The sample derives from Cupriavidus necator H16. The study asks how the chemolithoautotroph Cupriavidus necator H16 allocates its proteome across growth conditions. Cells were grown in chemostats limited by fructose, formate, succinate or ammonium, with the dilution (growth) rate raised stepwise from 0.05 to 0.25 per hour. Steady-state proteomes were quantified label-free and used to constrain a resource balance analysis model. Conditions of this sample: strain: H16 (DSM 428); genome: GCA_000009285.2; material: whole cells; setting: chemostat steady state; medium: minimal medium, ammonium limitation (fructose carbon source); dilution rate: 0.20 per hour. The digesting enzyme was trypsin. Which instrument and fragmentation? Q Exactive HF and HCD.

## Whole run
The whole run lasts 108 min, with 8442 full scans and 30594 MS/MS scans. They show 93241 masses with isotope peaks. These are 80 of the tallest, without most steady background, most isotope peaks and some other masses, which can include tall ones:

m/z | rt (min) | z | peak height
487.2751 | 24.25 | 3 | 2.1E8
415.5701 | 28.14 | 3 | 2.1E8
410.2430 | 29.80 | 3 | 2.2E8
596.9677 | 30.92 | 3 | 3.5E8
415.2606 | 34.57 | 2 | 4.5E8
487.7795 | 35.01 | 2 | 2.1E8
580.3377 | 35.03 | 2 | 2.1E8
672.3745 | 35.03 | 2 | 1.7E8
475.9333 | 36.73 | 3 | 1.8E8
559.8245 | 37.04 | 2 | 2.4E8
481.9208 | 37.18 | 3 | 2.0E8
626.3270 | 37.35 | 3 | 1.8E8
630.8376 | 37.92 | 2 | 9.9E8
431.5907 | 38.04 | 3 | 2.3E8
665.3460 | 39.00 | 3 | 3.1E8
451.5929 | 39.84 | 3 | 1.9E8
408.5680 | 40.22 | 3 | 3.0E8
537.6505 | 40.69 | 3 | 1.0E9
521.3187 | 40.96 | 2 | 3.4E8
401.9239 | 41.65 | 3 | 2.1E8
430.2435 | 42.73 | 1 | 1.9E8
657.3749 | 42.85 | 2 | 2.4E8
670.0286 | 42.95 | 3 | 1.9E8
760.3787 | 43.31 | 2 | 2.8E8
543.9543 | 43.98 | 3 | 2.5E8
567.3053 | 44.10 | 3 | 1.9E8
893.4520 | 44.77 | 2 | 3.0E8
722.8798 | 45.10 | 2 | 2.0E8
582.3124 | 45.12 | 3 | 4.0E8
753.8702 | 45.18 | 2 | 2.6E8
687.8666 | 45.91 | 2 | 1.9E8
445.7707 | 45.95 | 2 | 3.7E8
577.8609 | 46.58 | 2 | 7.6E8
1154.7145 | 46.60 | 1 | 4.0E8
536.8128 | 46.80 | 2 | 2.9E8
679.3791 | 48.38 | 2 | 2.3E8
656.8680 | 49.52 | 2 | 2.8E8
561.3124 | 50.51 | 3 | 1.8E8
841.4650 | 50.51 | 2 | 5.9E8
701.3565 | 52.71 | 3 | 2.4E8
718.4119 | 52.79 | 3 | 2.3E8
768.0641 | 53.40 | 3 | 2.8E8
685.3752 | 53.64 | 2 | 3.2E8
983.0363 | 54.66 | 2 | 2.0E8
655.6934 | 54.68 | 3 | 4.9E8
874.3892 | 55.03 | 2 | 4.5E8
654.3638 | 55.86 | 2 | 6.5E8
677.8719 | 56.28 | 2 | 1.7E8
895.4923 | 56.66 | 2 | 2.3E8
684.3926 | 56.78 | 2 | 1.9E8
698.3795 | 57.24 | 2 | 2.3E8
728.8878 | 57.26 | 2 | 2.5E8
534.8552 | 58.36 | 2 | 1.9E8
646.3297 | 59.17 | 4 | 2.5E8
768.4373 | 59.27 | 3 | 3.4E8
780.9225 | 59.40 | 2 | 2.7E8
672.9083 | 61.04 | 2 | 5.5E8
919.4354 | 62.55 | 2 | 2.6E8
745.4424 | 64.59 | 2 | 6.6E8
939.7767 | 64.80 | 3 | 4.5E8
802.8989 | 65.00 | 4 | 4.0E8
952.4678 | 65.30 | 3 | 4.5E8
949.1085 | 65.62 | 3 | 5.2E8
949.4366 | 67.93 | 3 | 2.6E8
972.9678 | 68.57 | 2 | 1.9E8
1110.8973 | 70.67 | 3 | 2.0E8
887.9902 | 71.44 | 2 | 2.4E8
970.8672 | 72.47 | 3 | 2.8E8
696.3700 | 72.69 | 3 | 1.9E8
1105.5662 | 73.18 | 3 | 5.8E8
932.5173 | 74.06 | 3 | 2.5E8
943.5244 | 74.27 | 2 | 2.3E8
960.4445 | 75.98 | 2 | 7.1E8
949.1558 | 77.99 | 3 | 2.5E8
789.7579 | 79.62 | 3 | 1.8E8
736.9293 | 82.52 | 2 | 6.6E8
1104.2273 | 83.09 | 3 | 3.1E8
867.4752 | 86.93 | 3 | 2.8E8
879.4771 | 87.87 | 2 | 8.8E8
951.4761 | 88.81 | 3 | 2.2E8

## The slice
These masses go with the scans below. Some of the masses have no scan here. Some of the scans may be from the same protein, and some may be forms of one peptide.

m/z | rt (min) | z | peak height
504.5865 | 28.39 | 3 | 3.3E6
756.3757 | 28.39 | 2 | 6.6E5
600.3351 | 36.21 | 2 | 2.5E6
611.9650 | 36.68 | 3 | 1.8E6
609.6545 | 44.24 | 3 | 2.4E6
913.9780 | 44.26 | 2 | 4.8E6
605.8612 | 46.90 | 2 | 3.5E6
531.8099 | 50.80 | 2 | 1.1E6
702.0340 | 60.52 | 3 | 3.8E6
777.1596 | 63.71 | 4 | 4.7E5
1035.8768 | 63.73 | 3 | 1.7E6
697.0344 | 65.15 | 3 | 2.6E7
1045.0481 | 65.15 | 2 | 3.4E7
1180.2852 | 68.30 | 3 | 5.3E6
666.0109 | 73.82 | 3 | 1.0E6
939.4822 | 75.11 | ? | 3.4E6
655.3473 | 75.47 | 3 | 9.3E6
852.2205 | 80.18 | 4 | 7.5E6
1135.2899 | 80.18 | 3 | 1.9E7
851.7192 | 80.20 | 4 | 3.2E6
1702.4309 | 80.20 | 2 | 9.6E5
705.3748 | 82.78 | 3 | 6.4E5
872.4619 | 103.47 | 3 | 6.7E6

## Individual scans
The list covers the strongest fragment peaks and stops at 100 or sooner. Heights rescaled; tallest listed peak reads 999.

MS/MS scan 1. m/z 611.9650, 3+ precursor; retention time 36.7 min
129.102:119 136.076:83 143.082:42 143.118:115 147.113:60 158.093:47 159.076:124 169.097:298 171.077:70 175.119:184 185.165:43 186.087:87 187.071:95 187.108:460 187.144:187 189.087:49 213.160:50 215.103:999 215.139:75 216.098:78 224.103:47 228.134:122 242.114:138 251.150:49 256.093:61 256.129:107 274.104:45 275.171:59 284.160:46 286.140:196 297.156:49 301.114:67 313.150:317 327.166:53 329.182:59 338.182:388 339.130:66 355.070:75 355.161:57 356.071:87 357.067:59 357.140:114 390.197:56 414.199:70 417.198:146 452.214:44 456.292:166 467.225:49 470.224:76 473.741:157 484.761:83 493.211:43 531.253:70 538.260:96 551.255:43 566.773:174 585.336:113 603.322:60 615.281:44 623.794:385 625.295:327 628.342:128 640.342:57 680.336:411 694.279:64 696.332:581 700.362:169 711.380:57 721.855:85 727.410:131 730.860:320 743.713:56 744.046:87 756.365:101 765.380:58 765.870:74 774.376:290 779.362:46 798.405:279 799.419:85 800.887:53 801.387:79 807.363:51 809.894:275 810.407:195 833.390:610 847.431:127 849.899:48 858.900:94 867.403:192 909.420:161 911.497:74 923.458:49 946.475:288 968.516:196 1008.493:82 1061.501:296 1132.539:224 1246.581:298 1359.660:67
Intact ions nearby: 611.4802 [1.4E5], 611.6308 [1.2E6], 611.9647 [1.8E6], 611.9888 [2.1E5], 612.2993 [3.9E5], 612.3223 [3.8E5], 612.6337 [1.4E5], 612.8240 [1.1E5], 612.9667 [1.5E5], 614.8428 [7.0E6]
Peak identities: 175.119 (y1+ +R), 338.182 (y2+ +Y), 467.225 (y3+ +E), 538.260 (y4+ +A), 625.295 (y5+ +S), 313.150 (y5++), 696.332 (y6+ +A), 833.390 (y7+ +H), 417.198 (y7++), 946.475 (y8+ +L), 473.741 (y8++), 1061.501 (y9+ +D), 531.253 (y9++), 1132.539 (y10+ +A), 566.773 (y10++), 1246.581 (y11+ +N), 623.794 (y11++), 1359.660 (y12+ +L), 680.336 (y12++), 730.860 (y13++ +T), 774.376 (y14++ +S), 809.894 (y15++ +A), 867.403 (y16++ +D), 215.103 (b2+ +VD), 286.140 (b3+ +A), 158.093 (y1-NH3+), 615.281 (y11-NH3++), 721.855 (y13-H2O++), 765.870 (y14-NH3++), 800.887 (y15-H2O++), 801.387 (y15-NH3++), 858.900 (y16-NH3++), 355.161 (b4-H2O+), 187.108 (a2+), 159.076 (int AS), 171.077 (int ST-H2O), 186.087 (int NA), 187.071 (int DA), 187.144 (int TL-CO), 189.087 (int ST), 215.139 (int TL), 228.134 (int LN), 251.150 (int LH), 256.093 (int DAS-H2O), 274.104 (int DAS), 301.114 (int NAD), 329.182 (int TLN), 414.199 (int LNAD), 136.076 (immonium Y)
Assignment: VDASTLNADLHASAEYR selected as M+1
Certainty: 0.99

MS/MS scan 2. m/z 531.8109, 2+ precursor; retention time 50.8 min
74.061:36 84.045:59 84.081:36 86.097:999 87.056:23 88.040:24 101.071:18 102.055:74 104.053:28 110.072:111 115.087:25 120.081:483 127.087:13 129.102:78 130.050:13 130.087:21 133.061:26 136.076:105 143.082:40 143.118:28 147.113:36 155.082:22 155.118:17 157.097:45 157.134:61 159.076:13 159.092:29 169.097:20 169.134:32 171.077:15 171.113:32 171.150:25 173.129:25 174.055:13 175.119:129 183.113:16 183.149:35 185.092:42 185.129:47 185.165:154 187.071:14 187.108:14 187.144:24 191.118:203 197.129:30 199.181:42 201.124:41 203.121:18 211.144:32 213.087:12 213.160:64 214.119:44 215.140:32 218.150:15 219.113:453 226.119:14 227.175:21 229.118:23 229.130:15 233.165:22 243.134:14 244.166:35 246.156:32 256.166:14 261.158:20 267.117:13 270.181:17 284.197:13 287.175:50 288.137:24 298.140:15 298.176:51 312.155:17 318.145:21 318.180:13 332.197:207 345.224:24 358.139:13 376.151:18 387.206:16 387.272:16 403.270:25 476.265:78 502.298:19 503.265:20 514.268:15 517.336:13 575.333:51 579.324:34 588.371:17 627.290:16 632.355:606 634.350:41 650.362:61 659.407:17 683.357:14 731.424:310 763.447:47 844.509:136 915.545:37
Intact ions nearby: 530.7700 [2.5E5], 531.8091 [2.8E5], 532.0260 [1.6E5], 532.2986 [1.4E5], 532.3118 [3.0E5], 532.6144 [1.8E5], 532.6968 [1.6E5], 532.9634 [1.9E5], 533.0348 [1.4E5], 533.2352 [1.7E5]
Peak identities: 175.119 (y1+ +R), 246.156 (y2+ +A), 345.224 (y3+ +V), 476.265 (y4+ +M), 575.333 (y5+ +V), 632.355 (y6+ +G), 731.424 (y7+ +V), 844.509 (y8+ +L), 915.545 (y9+ +A), 219.113 (b2+ +FA), 332.197 (b3+ +L), 229.130 (y2-NH3+), 191.118 (a2+), 129.102 (int VG-CO), 143.118 (int VA-CO), 157.097 (int VG), 157.134 (int AL-CO), 171.113 (int VA), 185.129 (int AL), 185.165 (int LV-CO), 213.160 (int LV), 256.166 (int VGV), 270.181 (int LVG), 284.197 (int ALV), 288.137 (int GVM), 387.206 (int VGVM), 86.097 (immonium L/I), 104.053 (immonium M), 120.081 (immonium F)
Assignment: FALVGVMVAR
Certainty: 0.99

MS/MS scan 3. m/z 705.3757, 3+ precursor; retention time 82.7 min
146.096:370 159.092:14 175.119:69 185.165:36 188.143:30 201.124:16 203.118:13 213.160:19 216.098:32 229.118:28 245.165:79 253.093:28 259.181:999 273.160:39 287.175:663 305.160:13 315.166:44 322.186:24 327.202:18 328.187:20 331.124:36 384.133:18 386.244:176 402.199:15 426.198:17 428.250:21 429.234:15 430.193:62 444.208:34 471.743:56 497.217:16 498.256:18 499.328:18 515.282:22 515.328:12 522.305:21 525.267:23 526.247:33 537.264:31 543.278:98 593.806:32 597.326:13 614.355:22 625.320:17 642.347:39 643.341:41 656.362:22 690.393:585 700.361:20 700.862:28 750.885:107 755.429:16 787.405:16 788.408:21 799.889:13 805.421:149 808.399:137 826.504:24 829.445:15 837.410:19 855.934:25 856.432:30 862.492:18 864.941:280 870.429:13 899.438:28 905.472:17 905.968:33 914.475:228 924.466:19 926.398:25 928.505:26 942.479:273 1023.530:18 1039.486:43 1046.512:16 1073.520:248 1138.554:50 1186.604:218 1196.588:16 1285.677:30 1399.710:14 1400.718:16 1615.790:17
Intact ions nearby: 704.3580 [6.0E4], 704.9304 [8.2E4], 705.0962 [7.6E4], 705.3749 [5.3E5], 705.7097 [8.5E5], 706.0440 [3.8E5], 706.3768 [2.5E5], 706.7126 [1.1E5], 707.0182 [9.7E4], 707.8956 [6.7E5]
Peak identities: 175.119 (y1+ +R), 322.186 (y2+ +F), 522.305 (y4+ +SL), 690.393 (y6+ +PA), 805.421 (y7+ +D), 942.479 (y8+ +H), 471.743 (y8++), 1073.520 (y9+ +M), 537.264 (y9++), 1186.604 (y10+ +L), 593.806 (y10++), 1285.677 (y11+ +V), 643.341 (y11++), 1399.710 (y12+ +N), 700.361 (y12++), 750.885 (y13++ +T), 1615.790 (y14+ +D), 808.399 (y14++), 864.941 (y15++ +L), 914.475 (y16++ +V), 287.175 (b2+ +(+26)-LF), 386.244 (b3+ +V), 499.328 (b4+ +L), 614.355 (b5+ +D), 829.445 (b7+ +TN), 305.160 (y2-NH3+), 787.405 (y7-H2O+), 924.466 (y8-H2O+), 799.889 (y14-NH3++), 855.934 (y15-H2O++), 856.432 (y15-NH3++), 905.472 (y16-H2O++), 905.968 (y16-NH3++), 259.181 (a2+), 185.165 (int VL-CO), 201.124 (int SL), 213.160 (int VL), 216.098 (int TN), 229.118 (int LD), 253.093 (int HD), 315.166 (int TNV), 327.202 (int NVL), 328.187 (int VLD), 331.124 (int DTN), 384.133 (int MHD), 428.250 (int TNVL), 429.234 (int VLDT), 430.193 (int DTNV), 444.208 (int LDTN), 497.217 (int LMHD), 700.862 (y12++ isotope), 1400.718 (y12+ isotope)
Assignment: (+26)-LFVLDTNVLMHDPASLFR
Certainty: 0.80

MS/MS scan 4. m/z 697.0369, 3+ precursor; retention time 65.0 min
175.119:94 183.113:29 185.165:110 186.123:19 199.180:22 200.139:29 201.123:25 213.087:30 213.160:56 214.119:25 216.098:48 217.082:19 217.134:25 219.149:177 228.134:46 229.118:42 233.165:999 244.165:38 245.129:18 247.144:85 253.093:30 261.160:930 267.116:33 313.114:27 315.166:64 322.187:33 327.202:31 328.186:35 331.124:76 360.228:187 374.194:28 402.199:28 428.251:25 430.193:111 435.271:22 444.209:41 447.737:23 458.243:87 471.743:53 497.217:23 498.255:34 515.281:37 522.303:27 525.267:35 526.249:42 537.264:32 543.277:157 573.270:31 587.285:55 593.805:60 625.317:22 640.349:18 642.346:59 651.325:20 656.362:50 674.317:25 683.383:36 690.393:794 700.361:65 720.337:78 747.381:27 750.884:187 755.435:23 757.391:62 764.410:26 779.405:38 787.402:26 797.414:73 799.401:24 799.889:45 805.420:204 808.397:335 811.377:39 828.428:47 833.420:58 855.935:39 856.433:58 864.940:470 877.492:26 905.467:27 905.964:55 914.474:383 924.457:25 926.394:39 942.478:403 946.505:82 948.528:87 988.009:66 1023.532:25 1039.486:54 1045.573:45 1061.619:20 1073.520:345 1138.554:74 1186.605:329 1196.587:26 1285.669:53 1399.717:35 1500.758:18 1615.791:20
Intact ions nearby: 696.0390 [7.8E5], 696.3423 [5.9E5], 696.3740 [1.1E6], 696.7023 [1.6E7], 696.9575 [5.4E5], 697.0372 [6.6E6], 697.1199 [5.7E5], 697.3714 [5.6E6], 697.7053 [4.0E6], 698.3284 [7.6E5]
Peak identities: 175.119 (y1+ +R), 322.187 (y2+ +F), 435.271 (y3+ +L), 522.303 (y4+ +S), 690.393 (y6+ +PA), 805.420 (y7+ +D), 942.478 (y8+ +H), 471.743 (y8++), 1073.520 (y9+ +M), 537.264 (y9++), 1186.605 (y10+ +L), 593.805 (y10++), 1285.669 (y11+ +V), 1399.717 (y12+ +N), 700.361 (y12++), 1500.758 (y13+ +T), 750.884 (y13++), 1615.791 (y14+ +D), 808.397 (y14++), 864.940 (y15++ +L), 914.474 (y16++ +V), 988.009 (y17++ +F), 261.160 (b2+ +LF), 360.228 (b3+ +V), 642.346 (b11++), 787.402 (y7-H2O+), 799.889 (y14-NH3++), 855.935 (y15-H2O++), 856.433 (y15-NH3++), 905.467 (y16-H2O++), 905.964 (y16-NH3++), 233.165 (a2+), 183.113 (int SL-H2O), 185.165 (int VL-CO), 186.123 (int NV-CO), 201.123 (int SL), 213.087 (int DP), 213.160 (int VL), 214.119 (int NV), 216.098 (int TN), 217.082 (int DT), 219.149 (int FV-CO), 229.118 (int LD), 247.144 (int FV), 253.093 (int HD), 313.114 (int DTN-H2O), 315.166 (int TNV), 327.202 (int NVL), 328.186 (int VLD), 331.124 (int DTN), 428.251 (int TNVL), 430.193 (int DTNV), 444.209 (int LDTN), 458.243 (int NVLM), 497.217 (int LMHD)
Assignment: LFVLDTNVLMHDPASLFR selected as M+1
Certainty: 0.99

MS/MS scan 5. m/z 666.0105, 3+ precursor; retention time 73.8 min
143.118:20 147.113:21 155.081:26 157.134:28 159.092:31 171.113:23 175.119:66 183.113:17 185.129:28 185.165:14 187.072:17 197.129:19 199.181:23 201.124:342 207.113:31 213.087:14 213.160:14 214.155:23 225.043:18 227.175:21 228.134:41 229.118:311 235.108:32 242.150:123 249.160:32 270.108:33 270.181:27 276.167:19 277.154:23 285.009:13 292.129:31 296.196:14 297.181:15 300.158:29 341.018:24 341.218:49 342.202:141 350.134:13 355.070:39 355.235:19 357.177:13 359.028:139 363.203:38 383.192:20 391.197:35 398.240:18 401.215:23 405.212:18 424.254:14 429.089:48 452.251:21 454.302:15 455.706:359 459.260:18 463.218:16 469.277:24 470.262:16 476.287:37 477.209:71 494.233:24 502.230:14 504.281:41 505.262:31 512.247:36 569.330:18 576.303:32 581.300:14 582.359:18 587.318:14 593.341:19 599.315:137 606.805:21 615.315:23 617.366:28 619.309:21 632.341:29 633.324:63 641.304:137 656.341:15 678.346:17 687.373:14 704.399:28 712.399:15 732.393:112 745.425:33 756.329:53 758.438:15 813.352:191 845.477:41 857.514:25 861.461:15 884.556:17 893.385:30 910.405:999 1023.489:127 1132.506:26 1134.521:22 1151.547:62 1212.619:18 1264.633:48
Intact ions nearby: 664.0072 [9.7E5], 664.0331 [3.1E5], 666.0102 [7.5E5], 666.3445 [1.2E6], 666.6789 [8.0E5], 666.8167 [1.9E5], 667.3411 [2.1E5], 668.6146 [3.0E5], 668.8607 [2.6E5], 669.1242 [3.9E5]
Peak identities: 175.119 (y1+ +R), 276.167 (y2+ +T), 494.233 (y3+ +W(diox)), 641.304 (y4+ +F), 756.329 (y5+ +D), 813.352 (y6+ +G), 910.405 (y7+ +P), 455.706 (y7++), 1023.489 (y8+ +L), 512.247 (y8++), 1151.547 (y9+ +Q), 1264.633 (y10+ +L), 229.118 (b2+ +DL), 342.202 (b3+ +L), 505.262 (b4+ +Y), 576.303 (b5+ +A), 633.324 (b6+ +G), 732.393 (b7+ +V), 845.477 (b8+ +L), 477.209 (y3-NH3+), 893.385 (y7-NH3+), 1134.521 (y9-NH3+), 615.315 (b6-H2O+), 201.124 (a2+), 704.399 (a7+), 155.081 (int PG), 185.165 (int VL-CO), 199.181 (int LL-CO), 207.113 (int YA-CO), 213.160 (int VL), 214.155 (int LQ-CO), 227.175 (int LL), 228.134 (int AGV), 235.108 (int YA), 242.150 (int LQ), 249.160 (int LY-CO), 270.108 (int PGD), 270.181 (int GVL), 277.154 (int LY), 292.129 (int YAG), 341.218 (int VLQ), 355.235 (int LQL), 383.192 (int LPGD), 391.197 (int YAGV), 398.240 (int GVLQ), 405.212 (int LYAG), 454.302 (int VLQL), 159.092 (immonium W)
Assignment: DLLYAGVLQLPGDFW(diox)TR
Certainty: 0.90

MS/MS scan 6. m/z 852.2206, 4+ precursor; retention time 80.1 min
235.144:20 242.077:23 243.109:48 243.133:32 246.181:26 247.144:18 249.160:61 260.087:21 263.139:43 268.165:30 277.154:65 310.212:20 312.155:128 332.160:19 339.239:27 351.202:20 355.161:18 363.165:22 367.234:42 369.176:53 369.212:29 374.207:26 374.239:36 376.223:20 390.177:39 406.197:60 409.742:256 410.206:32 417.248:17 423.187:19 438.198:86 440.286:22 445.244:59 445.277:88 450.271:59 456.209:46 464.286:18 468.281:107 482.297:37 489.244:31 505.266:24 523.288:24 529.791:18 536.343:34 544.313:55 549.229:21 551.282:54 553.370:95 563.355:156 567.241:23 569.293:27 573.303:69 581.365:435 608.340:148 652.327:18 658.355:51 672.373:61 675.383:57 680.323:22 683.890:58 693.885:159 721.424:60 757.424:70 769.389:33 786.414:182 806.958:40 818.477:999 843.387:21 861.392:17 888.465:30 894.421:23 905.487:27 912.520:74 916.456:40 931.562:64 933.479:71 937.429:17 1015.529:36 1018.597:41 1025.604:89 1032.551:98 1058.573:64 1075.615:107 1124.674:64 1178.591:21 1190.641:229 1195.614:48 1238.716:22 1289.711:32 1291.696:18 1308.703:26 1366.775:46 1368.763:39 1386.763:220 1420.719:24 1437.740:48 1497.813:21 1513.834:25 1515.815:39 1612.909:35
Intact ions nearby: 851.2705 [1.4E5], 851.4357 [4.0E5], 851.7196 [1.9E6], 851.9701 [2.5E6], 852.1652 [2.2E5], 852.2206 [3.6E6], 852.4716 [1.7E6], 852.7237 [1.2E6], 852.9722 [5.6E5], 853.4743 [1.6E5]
Peak identities: 246.181 (y2+ +VK), 374.239 (y3+ +Q), 445.277 (y4+ +A), 608.340 (y5+ +Y), 721.424 (y6+ +L), 818.477 (y7+ +P), 409.742 (y7++), 931.562 (y8+ +L), 1018.597 (y9+ +S), 1075.615 (y10+ +G), 1190.641 (y11+ +D), 1289.711 (y12+ +V), 1386.763 (y13+ +P), 693.885 (y13++), 1515.815 (y14+ +E), 369.212 (b4+), 482.297 (b5+ +L), 581.365 (b6+ +V), 912.520 (b9+ +PSF), 1025.604 (b10+ +L), 1124.674 (b11+ +V), 1238.716 (b12+ +N), 1366.775 (b13+ +Q), 1513.834 (b14+ +F), 1612.909 (b15+ +V), 1368.763 (y13-H2O+), 351.202 (b4-H2O+), 464.286 (b5-H2O+), 563.355 (b6-H2O+), 553.370 (a6+), 235.144 (int VY-CO), 242.077 (int DGS-H2O), 243.109 (int NQ), 243.133 (int LE), 247.144 (int FV), 249.160 (int YL-CO), 260.087 (int DGS), 263.139 (int VY), 268.165 (int GPL), 277.154 (int YL), 310.212 (int PLV), 312.155 (int PVD), 332.160 (int PSF), 363.165 (int YAQ), 367.234 (int GPLV), 369.176 (int PVDG), 374.207 (int PLY), 376.223 (int VYL), 390.177 (int NQF), 406.197 (int YLE), 410.206 (int FVY), 445.244 (int PSFL), 456.209 (int PVDGS), 489.244 (int VNQF), 505.266 (int VYLE), 523.288 (int FVYL), 544.313 (int PSFLV), 569.293 (int PVDGSL), 573.303 (int PLYAQ), 658.355 (int PSFLVN), 672.373 (int PLYAQV)
Assignment: LTGPLVPSFLVNQFVYLEPVDGSLPLYAQVK selected as M+2
Certainty: 0.99

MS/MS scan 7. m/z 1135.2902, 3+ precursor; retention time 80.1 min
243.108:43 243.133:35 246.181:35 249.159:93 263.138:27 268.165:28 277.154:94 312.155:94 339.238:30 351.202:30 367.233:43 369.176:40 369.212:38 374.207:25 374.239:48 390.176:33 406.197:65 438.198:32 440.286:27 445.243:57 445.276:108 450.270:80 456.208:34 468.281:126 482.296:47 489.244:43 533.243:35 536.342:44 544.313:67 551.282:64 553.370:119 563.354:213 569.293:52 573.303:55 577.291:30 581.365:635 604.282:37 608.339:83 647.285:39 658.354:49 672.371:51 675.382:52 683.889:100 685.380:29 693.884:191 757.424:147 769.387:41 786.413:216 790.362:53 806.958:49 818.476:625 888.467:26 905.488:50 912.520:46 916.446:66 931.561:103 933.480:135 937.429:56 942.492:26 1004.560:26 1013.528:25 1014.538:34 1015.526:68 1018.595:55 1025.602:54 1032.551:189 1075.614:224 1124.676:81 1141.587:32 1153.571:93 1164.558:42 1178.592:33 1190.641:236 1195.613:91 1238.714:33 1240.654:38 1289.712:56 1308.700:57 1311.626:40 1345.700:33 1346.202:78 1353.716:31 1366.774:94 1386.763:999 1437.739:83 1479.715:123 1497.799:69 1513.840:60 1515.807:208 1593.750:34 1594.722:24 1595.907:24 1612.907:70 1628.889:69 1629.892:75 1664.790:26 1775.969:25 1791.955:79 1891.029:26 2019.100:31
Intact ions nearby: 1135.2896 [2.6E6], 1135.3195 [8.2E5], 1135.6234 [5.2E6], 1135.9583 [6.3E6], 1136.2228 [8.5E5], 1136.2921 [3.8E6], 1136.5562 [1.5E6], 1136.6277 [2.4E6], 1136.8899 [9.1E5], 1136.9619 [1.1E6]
Peak identities: 246.181 (y2+ +VK), 374.239 (y3+ +Q), 445.276 (y4+ +A), 608.339 (y5+ +Y), 818.476 (y7+ +PL), 931.561 (y8+ +L), 1018.595 (y9+ +S), 1075.614 (y10+ +G), 1190.641 (y11+ +D), 1289.712 (y12+ +V), 1386.763 (y13+ +P), 693.884 (y13++), 1515.807 (y14+ +E), 1628.889 (y15+ +L), 1791.955 (y16+ +Y), 1891.029 (y17+ +V), 369.212 (b4+), 482.296 (b5+ +L), 581.365 (b6+ +V), 912.520 (b9+ +PSF), 1025.602 (b10+ +L), 1124.676 (b11+ +V), 1238.714 (b12+ +N), 1366.774 (b13+ +Q), 1513.840 (b14+ +F), 1612.907 (b15+ +V), 1775.969 (b16+ +Y), 1497.799 (y14-H2O+), 351.202 (b4-H2O+), 563.354 (b6-H2O+), 553.370 (a6+), 243.108 (int NQ), 243.133 (int LE), 249.159 (int YL-CO), 263.138 (int VY), 268.165 (int GPL), 277.154 (int YL), 312.155 (int PVD), 367.233 (int GPLV), 369.176 (int PVDG), 374.207 (int PLY), 390.176 (int NQF), 406.197 (int YLE), 445.243 (int PSFL), 456.208 (int PVDGS), 489.244 (int VNQF), 544.313 (int PSFLV), 569.293 (int PVDGSL), 573.303 (int PLYAQ), 658.354 (int PSFLVN), 672.371 (int PLYAQV), 1629.892 (y15+ isotope)
Assignment: LTGPLVPSFLVNQFVYLEPVDGSLPLYAQVK
Certainty: 0.99

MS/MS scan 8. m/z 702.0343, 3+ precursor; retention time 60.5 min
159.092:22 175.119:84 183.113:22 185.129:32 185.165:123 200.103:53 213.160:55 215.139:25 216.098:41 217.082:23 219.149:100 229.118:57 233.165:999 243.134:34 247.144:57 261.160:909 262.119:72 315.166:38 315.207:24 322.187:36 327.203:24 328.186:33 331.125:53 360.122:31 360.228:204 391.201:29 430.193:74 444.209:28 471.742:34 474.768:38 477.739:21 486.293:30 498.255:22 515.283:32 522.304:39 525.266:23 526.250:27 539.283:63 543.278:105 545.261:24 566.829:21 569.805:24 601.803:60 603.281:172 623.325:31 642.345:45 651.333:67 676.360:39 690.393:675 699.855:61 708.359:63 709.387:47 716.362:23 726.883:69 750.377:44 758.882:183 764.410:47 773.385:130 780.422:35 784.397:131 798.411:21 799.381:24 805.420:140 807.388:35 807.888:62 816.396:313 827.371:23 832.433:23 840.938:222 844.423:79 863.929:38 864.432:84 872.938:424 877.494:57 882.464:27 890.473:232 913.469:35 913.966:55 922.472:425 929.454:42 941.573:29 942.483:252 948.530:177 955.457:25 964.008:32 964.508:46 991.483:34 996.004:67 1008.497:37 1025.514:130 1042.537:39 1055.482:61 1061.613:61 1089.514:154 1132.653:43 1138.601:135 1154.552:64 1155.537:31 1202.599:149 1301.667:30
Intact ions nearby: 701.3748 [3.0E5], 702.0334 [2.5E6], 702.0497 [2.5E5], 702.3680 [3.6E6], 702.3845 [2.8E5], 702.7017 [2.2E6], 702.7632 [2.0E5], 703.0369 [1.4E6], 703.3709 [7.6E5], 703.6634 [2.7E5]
Peak identities: 175.119 (y1+ +R), 322.187 (y2+ +F), 522.304 (y4+ +SL), 690.393 (y6+ +PA), 805.420 (y7+ +D), 942.483 (y8+ +H), 471.742 (y8++), 1089.514 (y9+ +M(ox)), 545.261 (y9++), 1202.599 (y10+ +L), 601.803 (y10++), 1301.667 (y11+ +V), 651.333 (y11++), 708.359 (y12++ +N), 758.882 (y13++ +T), 816.396 (y14++ +D), 872.938 (y15++ +L), 922.472 (y16++ +V), 996.004 (y17++ +F), 261.160 (b2+ +LF), 360.228 (b3+ +V), 1025.514 (y9-CH4SO+), 1138.601 (y10-CH4SO+), 569.805 (y10-CH4SO++), 676.360 (y12-CH4SO++), 726.883 (y13-CH4SO++), 784.397 (y14-CH4SO++), 807.388 (y14-H2O++), 807.888 (y14-NH3++), 840.938 (y15-CH4SO++), 863.929 (y15-H2O++), 864.432 (y15-NH3++), 890.473 (y16-CH4SO++), 913.469 (y16-H2O++), 913.966 (y16-NH3++), 964.008 (y17-CH4SO++), 233.165 (a2+), 185.165 (int VL-CO), 213.160 (int VL), 216.098 (int TN), 217.082 (int DT), 219.149 (int FV-CO), 229.118 (int LD), 247.144 (int FV), 315.166 (int TNV), 327.203 (int NVL), 328.186 (int VLD), 331.125 (int DTN), 430.193 (int DTNV), 444.209 (int LDTN), 964.508 (y17-CH4SO++ isotope)
Assignment: LFVLDTNVLM(ox)HDPASLFR
Certainty: 0.99

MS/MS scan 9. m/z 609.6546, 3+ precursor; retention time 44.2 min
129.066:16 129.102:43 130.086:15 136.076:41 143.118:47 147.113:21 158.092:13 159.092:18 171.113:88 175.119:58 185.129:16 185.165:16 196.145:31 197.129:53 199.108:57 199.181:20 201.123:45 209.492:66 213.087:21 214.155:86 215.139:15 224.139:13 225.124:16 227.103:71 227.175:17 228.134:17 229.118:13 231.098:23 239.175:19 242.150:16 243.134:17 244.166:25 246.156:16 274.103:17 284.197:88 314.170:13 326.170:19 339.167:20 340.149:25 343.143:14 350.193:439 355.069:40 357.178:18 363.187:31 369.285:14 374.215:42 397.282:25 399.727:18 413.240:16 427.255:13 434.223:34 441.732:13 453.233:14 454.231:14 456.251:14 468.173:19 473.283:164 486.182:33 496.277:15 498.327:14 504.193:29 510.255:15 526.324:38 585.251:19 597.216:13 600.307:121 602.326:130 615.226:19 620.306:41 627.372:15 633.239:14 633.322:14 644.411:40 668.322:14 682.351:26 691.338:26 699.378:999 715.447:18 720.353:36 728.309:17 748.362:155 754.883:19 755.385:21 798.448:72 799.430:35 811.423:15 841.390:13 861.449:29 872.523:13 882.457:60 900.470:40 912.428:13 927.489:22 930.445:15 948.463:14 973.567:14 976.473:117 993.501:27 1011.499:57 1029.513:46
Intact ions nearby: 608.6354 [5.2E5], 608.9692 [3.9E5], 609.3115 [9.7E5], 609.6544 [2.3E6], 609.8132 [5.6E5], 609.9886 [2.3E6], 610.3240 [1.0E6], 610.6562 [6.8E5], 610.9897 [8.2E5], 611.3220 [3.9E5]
Peak identities: 175.119 (y1+ +R), 246.156 (y2+ +A), 374.215 (y3+ +Q), 473.283 (y4+ +V), 602.326 (y5+ +E), 699.378 (y6+ +P), 350.193 (y6++), 798.448 (y7+ +V), 399.727 (y7++), 927.489 (y8+ +E), 171.113 (b2+ +VA), 284.197 (b3+ +L), 397.282 (b4+ +L), 526.324 (b5+ +E), 627.372 (b6+ +T), 900.470 (b9+ +GDT), 1029.513 (b10+ +E), 158.092 (y1-NH3+), 682.351 (y6-NH3+), 882.457 (b9-H2O+), 1011.499 (b10-H2O+), 143.118 (a2+), 369.285 (a4+), 498.327 (a5+), 185.129 (int AL), 197.129 (int VP), 199.108 (int PE-CO), 199.181 (int LL-CO), 201.123 (int EV-CO), 213.087 (int ET-H2O), 215.139 (int LE-CO), 225.124 (int LE-H2O), 227.103 (int PE), 227.175 (int LL), 228.134 (int VQ), 229.118 (int EV), 231.098 (int ET), 243.134 (int LE), 274.103 (int TGD), 326.170 (int EVP), 339.167 (int EVQ-H2O), 357.178 (int EVQ), 427.255 (int ALLE), 454.231 (int PEVQ)
Assignment: VALLETGDTEVPEVQAR
Certainty: 0.99

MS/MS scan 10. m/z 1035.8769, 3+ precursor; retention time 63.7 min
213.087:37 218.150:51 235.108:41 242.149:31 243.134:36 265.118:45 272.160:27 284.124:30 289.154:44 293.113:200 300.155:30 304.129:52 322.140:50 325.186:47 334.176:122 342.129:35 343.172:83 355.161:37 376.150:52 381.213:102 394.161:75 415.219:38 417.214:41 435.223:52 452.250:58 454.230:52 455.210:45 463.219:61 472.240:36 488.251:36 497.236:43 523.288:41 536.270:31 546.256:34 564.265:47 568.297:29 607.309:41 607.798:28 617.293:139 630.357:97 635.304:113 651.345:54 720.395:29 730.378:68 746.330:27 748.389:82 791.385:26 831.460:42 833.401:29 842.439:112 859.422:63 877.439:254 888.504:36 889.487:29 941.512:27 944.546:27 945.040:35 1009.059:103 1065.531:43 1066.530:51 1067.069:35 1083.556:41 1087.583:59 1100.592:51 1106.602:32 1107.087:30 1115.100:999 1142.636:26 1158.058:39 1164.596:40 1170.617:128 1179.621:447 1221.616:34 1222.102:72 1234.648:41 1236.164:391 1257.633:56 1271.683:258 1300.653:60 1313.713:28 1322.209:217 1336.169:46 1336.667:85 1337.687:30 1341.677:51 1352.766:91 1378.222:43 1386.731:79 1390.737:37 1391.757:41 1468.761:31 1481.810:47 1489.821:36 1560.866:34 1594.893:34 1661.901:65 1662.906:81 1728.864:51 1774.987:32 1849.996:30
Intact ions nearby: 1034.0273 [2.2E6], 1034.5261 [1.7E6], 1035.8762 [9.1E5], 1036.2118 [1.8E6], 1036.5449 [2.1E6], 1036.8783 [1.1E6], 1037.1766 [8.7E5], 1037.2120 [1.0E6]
Peak identities: 218.150 (y2+ +AK), 381.213 (y3+ +Y), 452.250 (y4+ +A), 523.288 (y5+ +A), 651.345 (y6+ +Q), 1087.583 (y10+), 1234.648 (y11+ +F), 1390.737 (y12+ +R), 1489.821 (y13+ +V), 1560.866 (y14+ +A), 1661.901 (y15+ +T), 831.460 (y15++), 1774.987 (y16+ +I), 944.546 (y17++ +L), 1009.059 (y18++ +E), 1179.621 (y21++ +EPD), 1236.164 (y22++ +L), 1271.683 (y23++ +A), 1322.209 (y24++ +T), 1386.731 (y25++ +E), 334.176 (b3+ +GLY), 463.219 (b4+ +E), 564.265 (b5+ +T), 635.304 (b6+ +A), 748.389 (b7+ +L), 877.439 (b8+ +E), 1115.100 (b20++), 435.223 (y4-NH3+), 1170.617 (y21-H2O++), 1378.222 (y25-NH3++), 546.256 (b5-H2O+), 617.293 (b6-H2O+), 730.378 (b7-H2O+), 859.422 (b8-H2O+), 536.270 (a5+), 607.309 (a6+), 720.395 (a7+), 213.087 (int PD), 235.108 (int AY), 243.134 (int LE), 265.118 (int YE-CO), 272.160 (int TAV), 293.113 (int YE), 342.129 (int EPD), 355.161 (int PEQ), 376.150 (int YET-H2O), 394.161 (int YET), 415.219 (int ETAL), 497.236 (int PEQAA), 568.297 (int PDELI), 945.040 (y17++ isotope), 1662.906 (y15+ isotope)
Assignment: GLYETALEPDELITAVRFPIPEQAAYAK
Certainty: 0.99

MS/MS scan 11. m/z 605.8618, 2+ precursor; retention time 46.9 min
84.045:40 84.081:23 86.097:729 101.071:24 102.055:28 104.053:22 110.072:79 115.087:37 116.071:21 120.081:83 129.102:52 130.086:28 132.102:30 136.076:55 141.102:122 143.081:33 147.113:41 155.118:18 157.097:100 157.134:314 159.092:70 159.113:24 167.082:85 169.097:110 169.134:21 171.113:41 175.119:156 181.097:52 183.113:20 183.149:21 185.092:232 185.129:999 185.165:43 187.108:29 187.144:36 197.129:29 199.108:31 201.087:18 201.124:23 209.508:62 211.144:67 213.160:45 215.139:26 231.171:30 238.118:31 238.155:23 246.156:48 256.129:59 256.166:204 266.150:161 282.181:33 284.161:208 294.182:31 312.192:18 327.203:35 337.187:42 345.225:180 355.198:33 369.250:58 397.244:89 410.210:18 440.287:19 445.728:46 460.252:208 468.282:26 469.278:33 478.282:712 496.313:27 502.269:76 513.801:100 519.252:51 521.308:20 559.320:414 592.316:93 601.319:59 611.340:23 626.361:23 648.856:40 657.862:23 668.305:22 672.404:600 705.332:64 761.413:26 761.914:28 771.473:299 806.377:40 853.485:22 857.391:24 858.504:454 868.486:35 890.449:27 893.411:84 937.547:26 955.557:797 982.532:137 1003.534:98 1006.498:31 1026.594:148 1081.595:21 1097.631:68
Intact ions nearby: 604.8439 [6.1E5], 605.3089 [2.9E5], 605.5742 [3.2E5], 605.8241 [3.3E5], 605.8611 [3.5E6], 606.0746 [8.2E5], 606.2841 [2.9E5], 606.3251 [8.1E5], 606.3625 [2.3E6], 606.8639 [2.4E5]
Peak identities: 175.119 (y1+ +R), 246.156 (y2+ +A), 345.225 (y3+ +V), 460.252 (y4+ +D), 559.320 (y5+ +V), 672.404 (y6+ +L), 771.473 (y7+ +V), 858.504 (y8+ +S), 955.557 (y9+ +P), 478.282 (y9++), 1026.594 (y10+ +A), 513.801 (y10++), 1097.631 (y11+ +A), 185.129 (b2+ +LA), 256.166 (b3+ +A), 937.547 (y9-H2O+), 469.278 (y9-H2O++), 238.155 (b3-H2O+), 521.308 (b6-H2O+), 157.134 (a2+), 115.087 (int AA-CO), 141.102 (int AP-CO), 143.081 (int AA), 157.097 (int PS-CO), 159.113 (int SV-CO), 167.082 (int PS-H2O), 169.097 (int AP), 171.113 (int VA), 185.092 (int PS), 185.165 (int VL-CO), 187.108 (int SV), 213.160 (int VL), 238.118 (int APS-H2O), 256.129 (int APS), 266.150 (int PSV-H2O), 284.161 (int PSV), 355.198 (int APSV), 397.244 (int PSVL), 496.313 (int PSVLV), 611.340 (int PSVLVD), 86.097 (immonium L/I)
Assignment: LAAPSVLVDVAR
Certainty: 0.99

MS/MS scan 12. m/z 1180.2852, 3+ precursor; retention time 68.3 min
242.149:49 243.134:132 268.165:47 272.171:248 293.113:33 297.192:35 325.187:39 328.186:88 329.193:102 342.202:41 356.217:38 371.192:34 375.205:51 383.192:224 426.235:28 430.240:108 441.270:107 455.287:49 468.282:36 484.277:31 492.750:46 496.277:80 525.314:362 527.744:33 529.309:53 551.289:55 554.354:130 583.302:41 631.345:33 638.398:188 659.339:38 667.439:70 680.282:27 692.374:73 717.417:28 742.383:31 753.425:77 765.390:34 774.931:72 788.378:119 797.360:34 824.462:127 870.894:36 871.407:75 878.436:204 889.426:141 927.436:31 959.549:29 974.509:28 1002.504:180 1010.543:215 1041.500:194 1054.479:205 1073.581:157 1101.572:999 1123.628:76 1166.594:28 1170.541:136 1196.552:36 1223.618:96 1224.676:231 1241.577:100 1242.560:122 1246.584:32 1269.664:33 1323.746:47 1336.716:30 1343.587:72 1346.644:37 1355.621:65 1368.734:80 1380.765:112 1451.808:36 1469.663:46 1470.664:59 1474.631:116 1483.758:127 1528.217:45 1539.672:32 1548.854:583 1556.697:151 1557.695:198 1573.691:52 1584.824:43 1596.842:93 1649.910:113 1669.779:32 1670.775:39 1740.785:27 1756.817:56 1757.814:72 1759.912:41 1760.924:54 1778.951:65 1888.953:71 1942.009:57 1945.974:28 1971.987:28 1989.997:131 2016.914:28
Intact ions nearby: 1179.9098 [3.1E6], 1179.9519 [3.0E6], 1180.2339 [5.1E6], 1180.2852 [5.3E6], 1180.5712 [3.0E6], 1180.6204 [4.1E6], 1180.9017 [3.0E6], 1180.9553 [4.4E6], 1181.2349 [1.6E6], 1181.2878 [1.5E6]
Peak identities: 272.171 (y2+ +PR), 525.314 (y5+ +PGV), 638.398 (y6+ +L), 753.425 (y7+ +D), 824.462 (y8+ +A), 1010.543 (y9+ +W), 1123.628 (y10+ +L), 1224.676 (y11+ +T), 1323.746 (y12+ +V), 1380.765 (y13+ +G), 1451.808 (y14+ +A), 1548.854 (y15+ +P), 774.931 (y15++), 1649.910 (y16+ +T), 1778.951 (y17+ +E), 1942.009 (y18+ +Y), 788.378 (b7+), 889.426 (b8+ +T), 1002.504 (b9+ +L), 1101.572 (b10+ +V), 551.289 (b10++), 1269.664 (b12+ +PA), 1368.734 (b13+ +V), 1483.758 (b14+ +D), 742.383 (b14++), 1596.842 (b15+ +I), 1759.912 (b16+ +Y), 1888.953 (b17+ +E), 1989.997 (b18+ +T), 1760.924 (y17-H2O+), 871.407 (b8-H2O+), 492.750 (b9-H2O++), 1971.987 (b18-H2O+), 329.193 (a3+), 974.509 (a9+), 1073.581 (a10+), 268.165 (int VPA), 293.113 (int YE), 325.187 (int PAGV), 328.186 (int VDI), 383.192 (int PAVD), 426.235 (int PAGVT), 496.277 (int PAVDI), 659.339 (int PAVDIY)
Assignment: RAETQAMTLVPAVDIYETPAGVTLWADLPGVPR selected as M+1
Certainty: 0.98

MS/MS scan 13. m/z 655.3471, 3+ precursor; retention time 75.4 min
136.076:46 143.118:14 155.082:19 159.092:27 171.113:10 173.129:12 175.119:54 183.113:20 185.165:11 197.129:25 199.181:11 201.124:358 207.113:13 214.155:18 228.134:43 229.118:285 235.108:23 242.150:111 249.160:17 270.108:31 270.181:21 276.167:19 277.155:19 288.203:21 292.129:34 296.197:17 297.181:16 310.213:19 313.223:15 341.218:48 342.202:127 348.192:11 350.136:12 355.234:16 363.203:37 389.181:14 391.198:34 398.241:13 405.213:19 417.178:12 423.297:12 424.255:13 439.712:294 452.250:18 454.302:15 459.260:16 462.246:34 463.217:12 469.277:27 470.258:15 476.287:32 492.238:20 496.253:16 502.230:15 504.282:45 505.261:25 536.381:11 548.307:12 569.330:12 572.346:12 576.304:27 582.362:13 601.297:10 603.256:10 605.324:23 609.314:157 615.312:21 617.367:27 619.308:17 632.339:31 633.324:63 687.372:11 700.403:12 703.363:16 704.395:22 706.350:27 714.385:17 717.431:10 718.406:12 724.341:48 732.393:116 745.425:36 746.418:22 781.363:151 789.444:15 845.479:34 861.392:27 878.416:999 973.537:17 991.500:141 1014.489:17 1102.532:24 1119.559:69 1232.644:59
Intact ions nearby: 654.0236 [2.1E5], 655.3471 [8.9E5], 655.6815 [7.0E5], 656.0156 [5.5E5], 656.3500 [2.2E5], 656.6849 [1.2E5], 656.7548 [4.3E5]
Relative to scan 5, the neutral mass is about 31.99 Da lighter. The peaks in common include that scan's b3+, b4+, b5+, b6+, b7+, b8+, y1+ and y2+. Moved by the same mass: scan 5's y3+ to 462.246, y4+ to 609.314, y5+ to 724.341, y6+ to 781.363, y7+ to 878.416.
Peak identities: 175.119 (y1+ +R), 276.167 (y2+ +T), 462.246 (y3+ +W), 609.314 (y4+ +F), 724.341 (y5+ +D), 781.363 (y6+ +G), 878.416 (y7+ +P), 439.712 (y7++), 991.500 (y8+ +L), 496.253 (y8++), 1119.559 (y9+ +Q), 1232.644 (y10+ +L), 229.118 (b2+ +DL), 342.202 (b3+ +L), 505.261 (b4+ +Y), 576.304 (b5+ +A), 633.324 (b6+ +G), 732.393 (b7+ +V), 845.479 (b8+ +L), 973.537 (b9+ +Q), 861.392 (y7-NH3+), 1102.532 (y9-NH3+), 615.312 (b6-H2O+), 714.385 (b7-H2O+), 201.124 (a2+), 548.307 (a5+), 704.395 (a7+), 155.082 (int PG), 207.113 (int YA-CO), 214.155 (int LQ-CO), 228.134 (int AGV), 235.108 (int YA), 242.150 (int LQ), 249.160 (int LY-CO), 270.108 (int PGD), 270.181 (int GVL), 277.155 (int LY), 292.129 (int YAG), 341.218 (int VLQ), 348.192 (int LYA), 355.234 (int LQL), 391.198 (int YAGV), 398.241 (int GVLQ), 405.213 (int LYAG), 417.178 (int PGDF), 454.302 (int VLQL), 603.256 (int PGDFW), 136.076 (immonium Y), 159.092 (immonium W)
Assignment: DLLYAGVLQLPGDFWTR
Certainty: 0.99

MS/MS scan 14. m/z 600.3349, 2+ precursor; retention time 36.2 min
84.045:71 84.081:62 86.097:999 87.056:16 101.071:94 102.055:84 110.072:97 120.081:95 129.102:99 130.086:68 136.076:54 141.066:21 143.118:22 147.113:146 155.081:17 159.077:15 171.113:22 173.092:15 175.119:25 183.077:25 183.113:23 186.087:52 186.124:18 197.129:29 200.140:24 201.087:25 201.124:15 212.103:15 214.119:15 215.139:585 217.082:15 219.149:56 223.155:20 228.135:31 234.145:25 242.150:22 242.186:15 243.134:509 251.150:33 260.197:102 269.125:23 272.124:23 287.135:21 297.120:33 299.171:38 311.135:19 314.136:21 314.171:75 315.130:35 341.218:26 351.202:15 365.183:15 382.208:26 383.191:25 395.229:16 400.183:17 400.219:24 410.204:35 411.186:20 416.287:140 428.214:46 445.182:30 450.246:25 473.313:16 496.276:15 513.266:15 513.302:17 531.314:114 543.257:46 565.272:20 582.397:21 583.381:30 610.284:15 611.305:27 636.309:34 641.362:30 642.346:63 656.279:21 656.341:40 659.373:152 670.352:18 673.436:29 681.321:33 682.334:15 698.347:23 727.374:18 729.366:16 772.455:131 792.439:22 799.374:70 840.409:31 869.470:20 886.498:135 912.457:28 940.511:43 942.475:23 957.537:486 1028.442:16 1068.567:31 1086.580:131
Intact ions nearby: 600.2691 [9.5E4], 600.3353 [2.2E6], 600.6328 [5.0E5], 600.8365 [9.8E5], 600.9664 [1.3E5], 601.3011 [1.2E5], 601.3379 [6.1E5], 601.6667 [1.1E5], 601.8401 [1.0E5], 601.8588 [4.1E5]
Peak identities: 147.113 (y1+ +K), 260.197 (y2+ +L), 416.287 (y4+ +GV), 531.314 (y5+ +D), 659.373 (y6+ +Q), 772.455 (y7+ +L), 886.498 (y8+ +N), 957.537 (y9+ +A), 1086.580 (y10+ +E), 243.134 (b2+ +IE), 314.171 (b3+ +A), 428.214 (b4+ +N), 129.102 (y1-H2O+), 130.086 (y1-NH3+), 242.186 (y2-H2O+), 513.302 (y5-H2O+), 641.362 (y6-H2O+), 642.346 (y6-NH3+), 869.470 (y8-NH3+), 940.511 (y9-NH3+), 1068.567 (y10-H2O+), 410.204 (b4-H2O+), 411.186 (b4-NH3+), 215.139 (a2+), 400.219 (a4+), 173.092 (int EA-CO), 183.077 (int EA-H2O), 186.087 (int AN), 200.140 (int NL-CO), 201.087 (int EA), 228.135 (int NL), 242.150 (int LQ), 272.124 (int DGV), 297.120 (int EAN-H2O), 299.171 (int ANL), 315.130 (int EAN), 400.183 (int QDGV), 84.045 (immonium E-H2O), 84.081 (immonium K-NH3), 86.097 (immonium L/I), 87.056 (immonium N), 101.071 (immonium Q), 102.055 (immonium E)
Assignment: IEANLQDGVLK
Certainty: 0.99

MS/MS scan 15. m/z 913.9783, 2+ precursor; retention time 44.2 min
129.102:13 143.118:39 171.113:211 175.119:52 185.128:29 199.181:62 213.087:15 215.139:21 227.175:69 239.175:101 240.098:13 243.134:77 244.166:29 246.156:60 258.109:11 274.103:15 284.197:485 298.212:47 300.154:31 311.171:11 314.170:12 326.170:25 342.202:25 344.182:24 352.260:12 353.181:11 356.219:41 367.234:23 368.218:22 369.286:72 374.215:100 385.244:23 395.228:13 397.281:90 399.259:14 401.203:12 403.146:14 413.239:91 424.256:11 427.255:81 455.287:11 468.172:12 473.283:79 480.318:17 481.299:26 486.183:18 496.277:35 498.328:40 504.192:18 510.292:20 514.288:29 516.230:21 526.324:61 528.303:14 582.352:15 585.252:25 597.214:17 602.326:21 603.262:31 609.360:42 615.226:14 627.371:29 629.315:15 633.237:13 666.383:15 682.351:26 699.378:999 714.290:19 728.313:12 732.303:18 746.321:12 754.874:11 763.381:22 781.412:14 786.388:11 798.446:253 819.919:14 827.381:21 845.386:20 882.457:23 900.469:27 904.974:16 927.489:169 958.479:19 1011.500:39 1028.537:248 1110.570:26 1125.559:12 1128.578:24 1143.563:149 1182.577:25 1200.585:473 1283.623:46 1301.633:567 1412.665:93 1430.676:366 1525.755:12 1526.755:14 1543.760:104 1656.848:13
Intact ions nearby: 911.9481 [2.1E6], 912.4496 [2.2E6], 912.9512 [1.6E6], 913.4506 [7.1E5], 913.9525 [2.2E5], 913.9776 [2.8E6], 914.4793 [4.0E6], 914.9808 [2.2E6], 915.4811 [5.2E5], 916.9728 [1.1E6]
Same neutral mass as scan 9, at another charge and at about the same time. Shared peaks include that scan's y1+, y2+, y3+, y4+, y5+, y6+, y7+ and y8+.
Peak identities: 175.119 (y1+ +R), 246.156 (y2+ +A), 374.215 (y3+ +Q), 473.283 (y4+ +V), 602.326 (y5+ +E), 699.378 (y6+ +P), 798.446 (y7+ +V), 927.489 (y8+ +E), 1028.537 (y9+ +T), 1143.563 (y10+ +D), 1200.585 (y11+ +G), 1301.633 (y12+ +T), 1430.676 (y13+ +E), 1543.760 (y14+ +L), 1656.848 (y15+ +L), 171.113 (b2+ +VA), 284.197 (b3+ +L), 397.281 (b4+ +L), 526.324 (b5+ +E), 627.371 (b6+ +T), 900.469 (b9+ +GDT), 1128.578 (b11+ +EV), 682.351 (y6-NH3+), 1125.559 (y10-H2O+), 1182.577 (y11-H2O+), 1283.623 (y12-H2O+), 1412.665 (y13-H2O+), 1525.755 (y14-H2O+), 763.381 (y14-H2O++), 819.919 (y15-H2O++), 609.360 (b6-H2O+), 666.383 (b7-H2O+), 781.412 (b8-H2O+), 882.457 (b9-H2O+), 1011.500 (b10-H2O+), 1110.570 (b11-H2O+), 143.118 (a2+), 369.286 (a4+), 498.328 (a5+), 904.974 (precursor-H2O++), 185.128 (int AL), 199.181 (int LL-CO), 215.139 (int LE-CO), 227.175 (int LL), 243.134 (int LE), 274.103 (int TGD), 298.212 (int ALL), 326.170 (int EVP), 344.182 (int LET), 356.219 (int LLE), 401.203 (int LETG), 403.146 (int ETGD), 427.255 (int ALLE), 1526.755 (y14-H2O+ isotope)
Assignment: VALLETGDTEVPEVQAR
Certainty: 0.99

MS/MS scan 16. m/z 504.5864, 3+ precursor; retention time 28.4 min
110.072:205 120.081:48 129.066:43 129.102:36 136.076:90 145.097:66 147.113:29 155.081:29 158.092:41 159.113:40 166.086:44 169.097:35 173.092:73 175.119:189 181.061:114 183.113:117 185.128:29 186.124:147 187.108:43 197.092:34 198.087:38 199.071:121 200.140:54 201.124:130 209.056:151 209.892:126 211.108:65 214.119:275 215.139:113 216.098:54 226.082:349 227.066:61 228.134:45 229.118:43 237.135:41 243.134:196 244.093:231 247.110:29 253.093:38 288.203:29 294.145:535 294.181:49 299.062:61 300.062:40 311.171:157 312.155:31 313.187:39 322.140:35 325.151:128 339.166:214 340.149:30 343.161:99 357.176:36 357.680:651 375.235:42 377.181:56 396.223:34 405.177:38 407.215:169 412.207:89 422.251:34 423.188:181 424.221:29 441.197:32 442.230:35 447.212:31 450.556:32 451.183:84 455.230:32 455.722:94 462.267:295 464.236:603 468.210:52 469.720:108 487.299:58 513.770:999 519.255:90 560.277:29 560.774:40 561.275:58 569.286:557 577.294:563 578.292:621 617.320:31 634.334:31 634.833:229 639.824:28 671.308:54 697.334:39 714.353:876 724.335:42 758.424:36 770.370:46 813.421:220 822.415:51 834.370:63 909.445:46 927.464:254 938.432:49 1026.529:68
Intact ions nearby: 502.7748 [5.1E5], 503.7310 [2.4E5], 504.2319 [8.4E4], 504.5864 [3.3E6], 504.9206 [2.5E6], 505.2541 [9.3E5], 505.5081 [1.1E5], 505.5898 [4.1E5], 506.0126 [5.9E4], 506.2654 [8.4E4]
Peak identities: 175.119 (y1+ +R), 288.203 (y2+ +L), 375.235 (y3+ +S), 462.267 (y4+ +S), 577.294 (y5+ +D), 714.353 (y6+ +H), 357.680 (y6++), 813.421 (y7+ +V), 407.215 (y7++), 927.464 (y8+ +N), 464.236 (y8++), 1026.529 (y9+ +V), 513.770 (y9++), 578.292 (y10++ +E), 634.833 (y11++ +L), 244.093 (b2+ +EN), 357.176 (b3+ +L), 158.092 (y1-NH3+), 455.230 (y8-H2O++), 455.722 (y8-NH3++), 569.286 (y10-H2O++), 226.082 (b2-H2O+), 227.066 (b2-NH3+), 339.166 (b3-H2O+), 340.149 (b3-NH3+), 468.210 (b4-H2O+), 216.098 (a2+), 183.113 (int SL-H2O), 186.124 (int VN-CO), 200.140 (int NL-CO), 201.124 (int SL), 211.108 (int EV-H2O), 214.119 (int VN), 215.139 (int LE-CO), 228.134 (int NL), 229.118 (int EV), 237.135 (int VH), 243.134 (int LE), 253.093 (int HD), 313.187 (int VNV), 325.151 (int EVN-H2O), 343.161 (int EVN), 442.230 (int EVNV), 110.072 (immonium H)
Assignment: ENLEVNVHDSSLR
Certainty: 0.99

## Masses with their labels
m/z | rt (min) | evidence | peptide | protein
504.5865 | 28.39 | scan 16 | ENLEVNVHDSSLR | ibpA2
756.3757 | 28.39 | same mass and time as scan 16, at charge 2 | ENLEVNVHDSSLR | ibpA2
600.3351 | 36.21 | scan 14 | IEANLQDGVLK | ibpA2
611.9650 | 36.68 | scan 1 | VDASTLNADLHASAEYR selected as M+1 | coxM1
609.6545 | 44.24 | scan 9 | VALLETGDTEVPEVQAR | PhoH family protein (Q0K9F4)
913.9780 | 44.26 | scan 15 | VALLETGDTEVPEVQAR | PhoH family protein (Q0K9F4)
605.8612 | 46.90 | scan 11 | LAAPSVLVDVAR | coxM1
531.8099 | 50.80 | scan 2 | FALVGVMVAR | coxM1
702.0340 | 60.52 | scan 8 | LFVLDTNVLM(ox)HDPASLFR | PhoH family protein (Q0K9F4)
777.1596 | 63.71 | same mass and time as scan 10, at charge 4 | GLYETALEPDELITAVRFPIPEQAAYAK | coxM1
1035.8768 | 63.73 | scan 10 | GLYETALEPDELITAVRFPIPEQAAYAK | coxM1
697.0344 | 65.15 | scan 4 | LFVLDTNVLMHDPASLFR selected as M+1 | PhoH family protein (Q0K9F4)
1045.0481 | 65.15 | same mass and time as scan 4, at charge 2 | LFVLDTNVLMHDPASLFR selected as M+1 | PhoH family protein (Q0K9F4)
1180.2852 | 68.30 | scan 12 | RAETQAMTLVPAVDIYETPAGVTLWADLPGVPR selected as M+1 | ibpA2
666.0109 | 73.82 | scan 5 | DLLYAGVLQLPGDFW(diox)TR | PhoH family protein (Q0K9F4)
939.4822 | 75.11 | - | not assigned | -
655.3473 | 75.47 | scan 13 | DLLYAGVLQLPGDFWTR | PhoH family protein (Q0K9F4)
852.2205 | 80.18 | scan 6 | LTGPLVPSFLVNQFVYLEPVDGSLPLYAQVK selected as M+2 | PhoH family protein (Q0K9F4)
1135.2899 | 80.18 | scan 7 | LTGPLVPSFLVNQFVYLEPVDGSLPLYAQVK | PhoH family protein (Q0K9F4)
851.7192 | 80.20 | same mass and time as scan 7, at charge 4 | LTGPLVPSFLVNQFVYLEPVDGSLPLYAQVK | PhoH family protein (Q0K9F4)
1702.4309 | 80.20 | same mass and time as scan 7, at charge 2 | LTGPLVPSFLVNQFVYLEPVDGSLPLYAQVK | PhoH family protein (Q0K9F4)
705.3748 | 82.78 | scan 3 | (+26)-LFVLDTNVLMHDPASLFR (uncertain) | PhoH family protein (Q0K9F4), if the peptide is right
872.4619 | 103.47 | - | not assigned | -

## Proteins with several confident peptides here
- Scans 1, 2, 10 and 11: 4 peptides of Carbon monoxide dehydrogenase homolog, medium chain (coxM1, Q0KEI4). These scans cover residues 42-53, 148-175, 183-192 and 232-248 of its 266 residues.
- Scans 4, 5, 6, 7, 8, 9, 13 and 15: 4 peptides of PhoH family protein (H16_A2270, Q0K9F4). These scans cover residues 44-60, 107-124, 263-279 and 299-329 of its 567 residues. Scan 3 may belong here too.
- Scans 12, 14 and 16: 3 peptides of Hsp20/alpha crystallin family protein (ibpA2, Q0KBR2). These scans cover residues 27-72 and 112-122 of its 141 residues.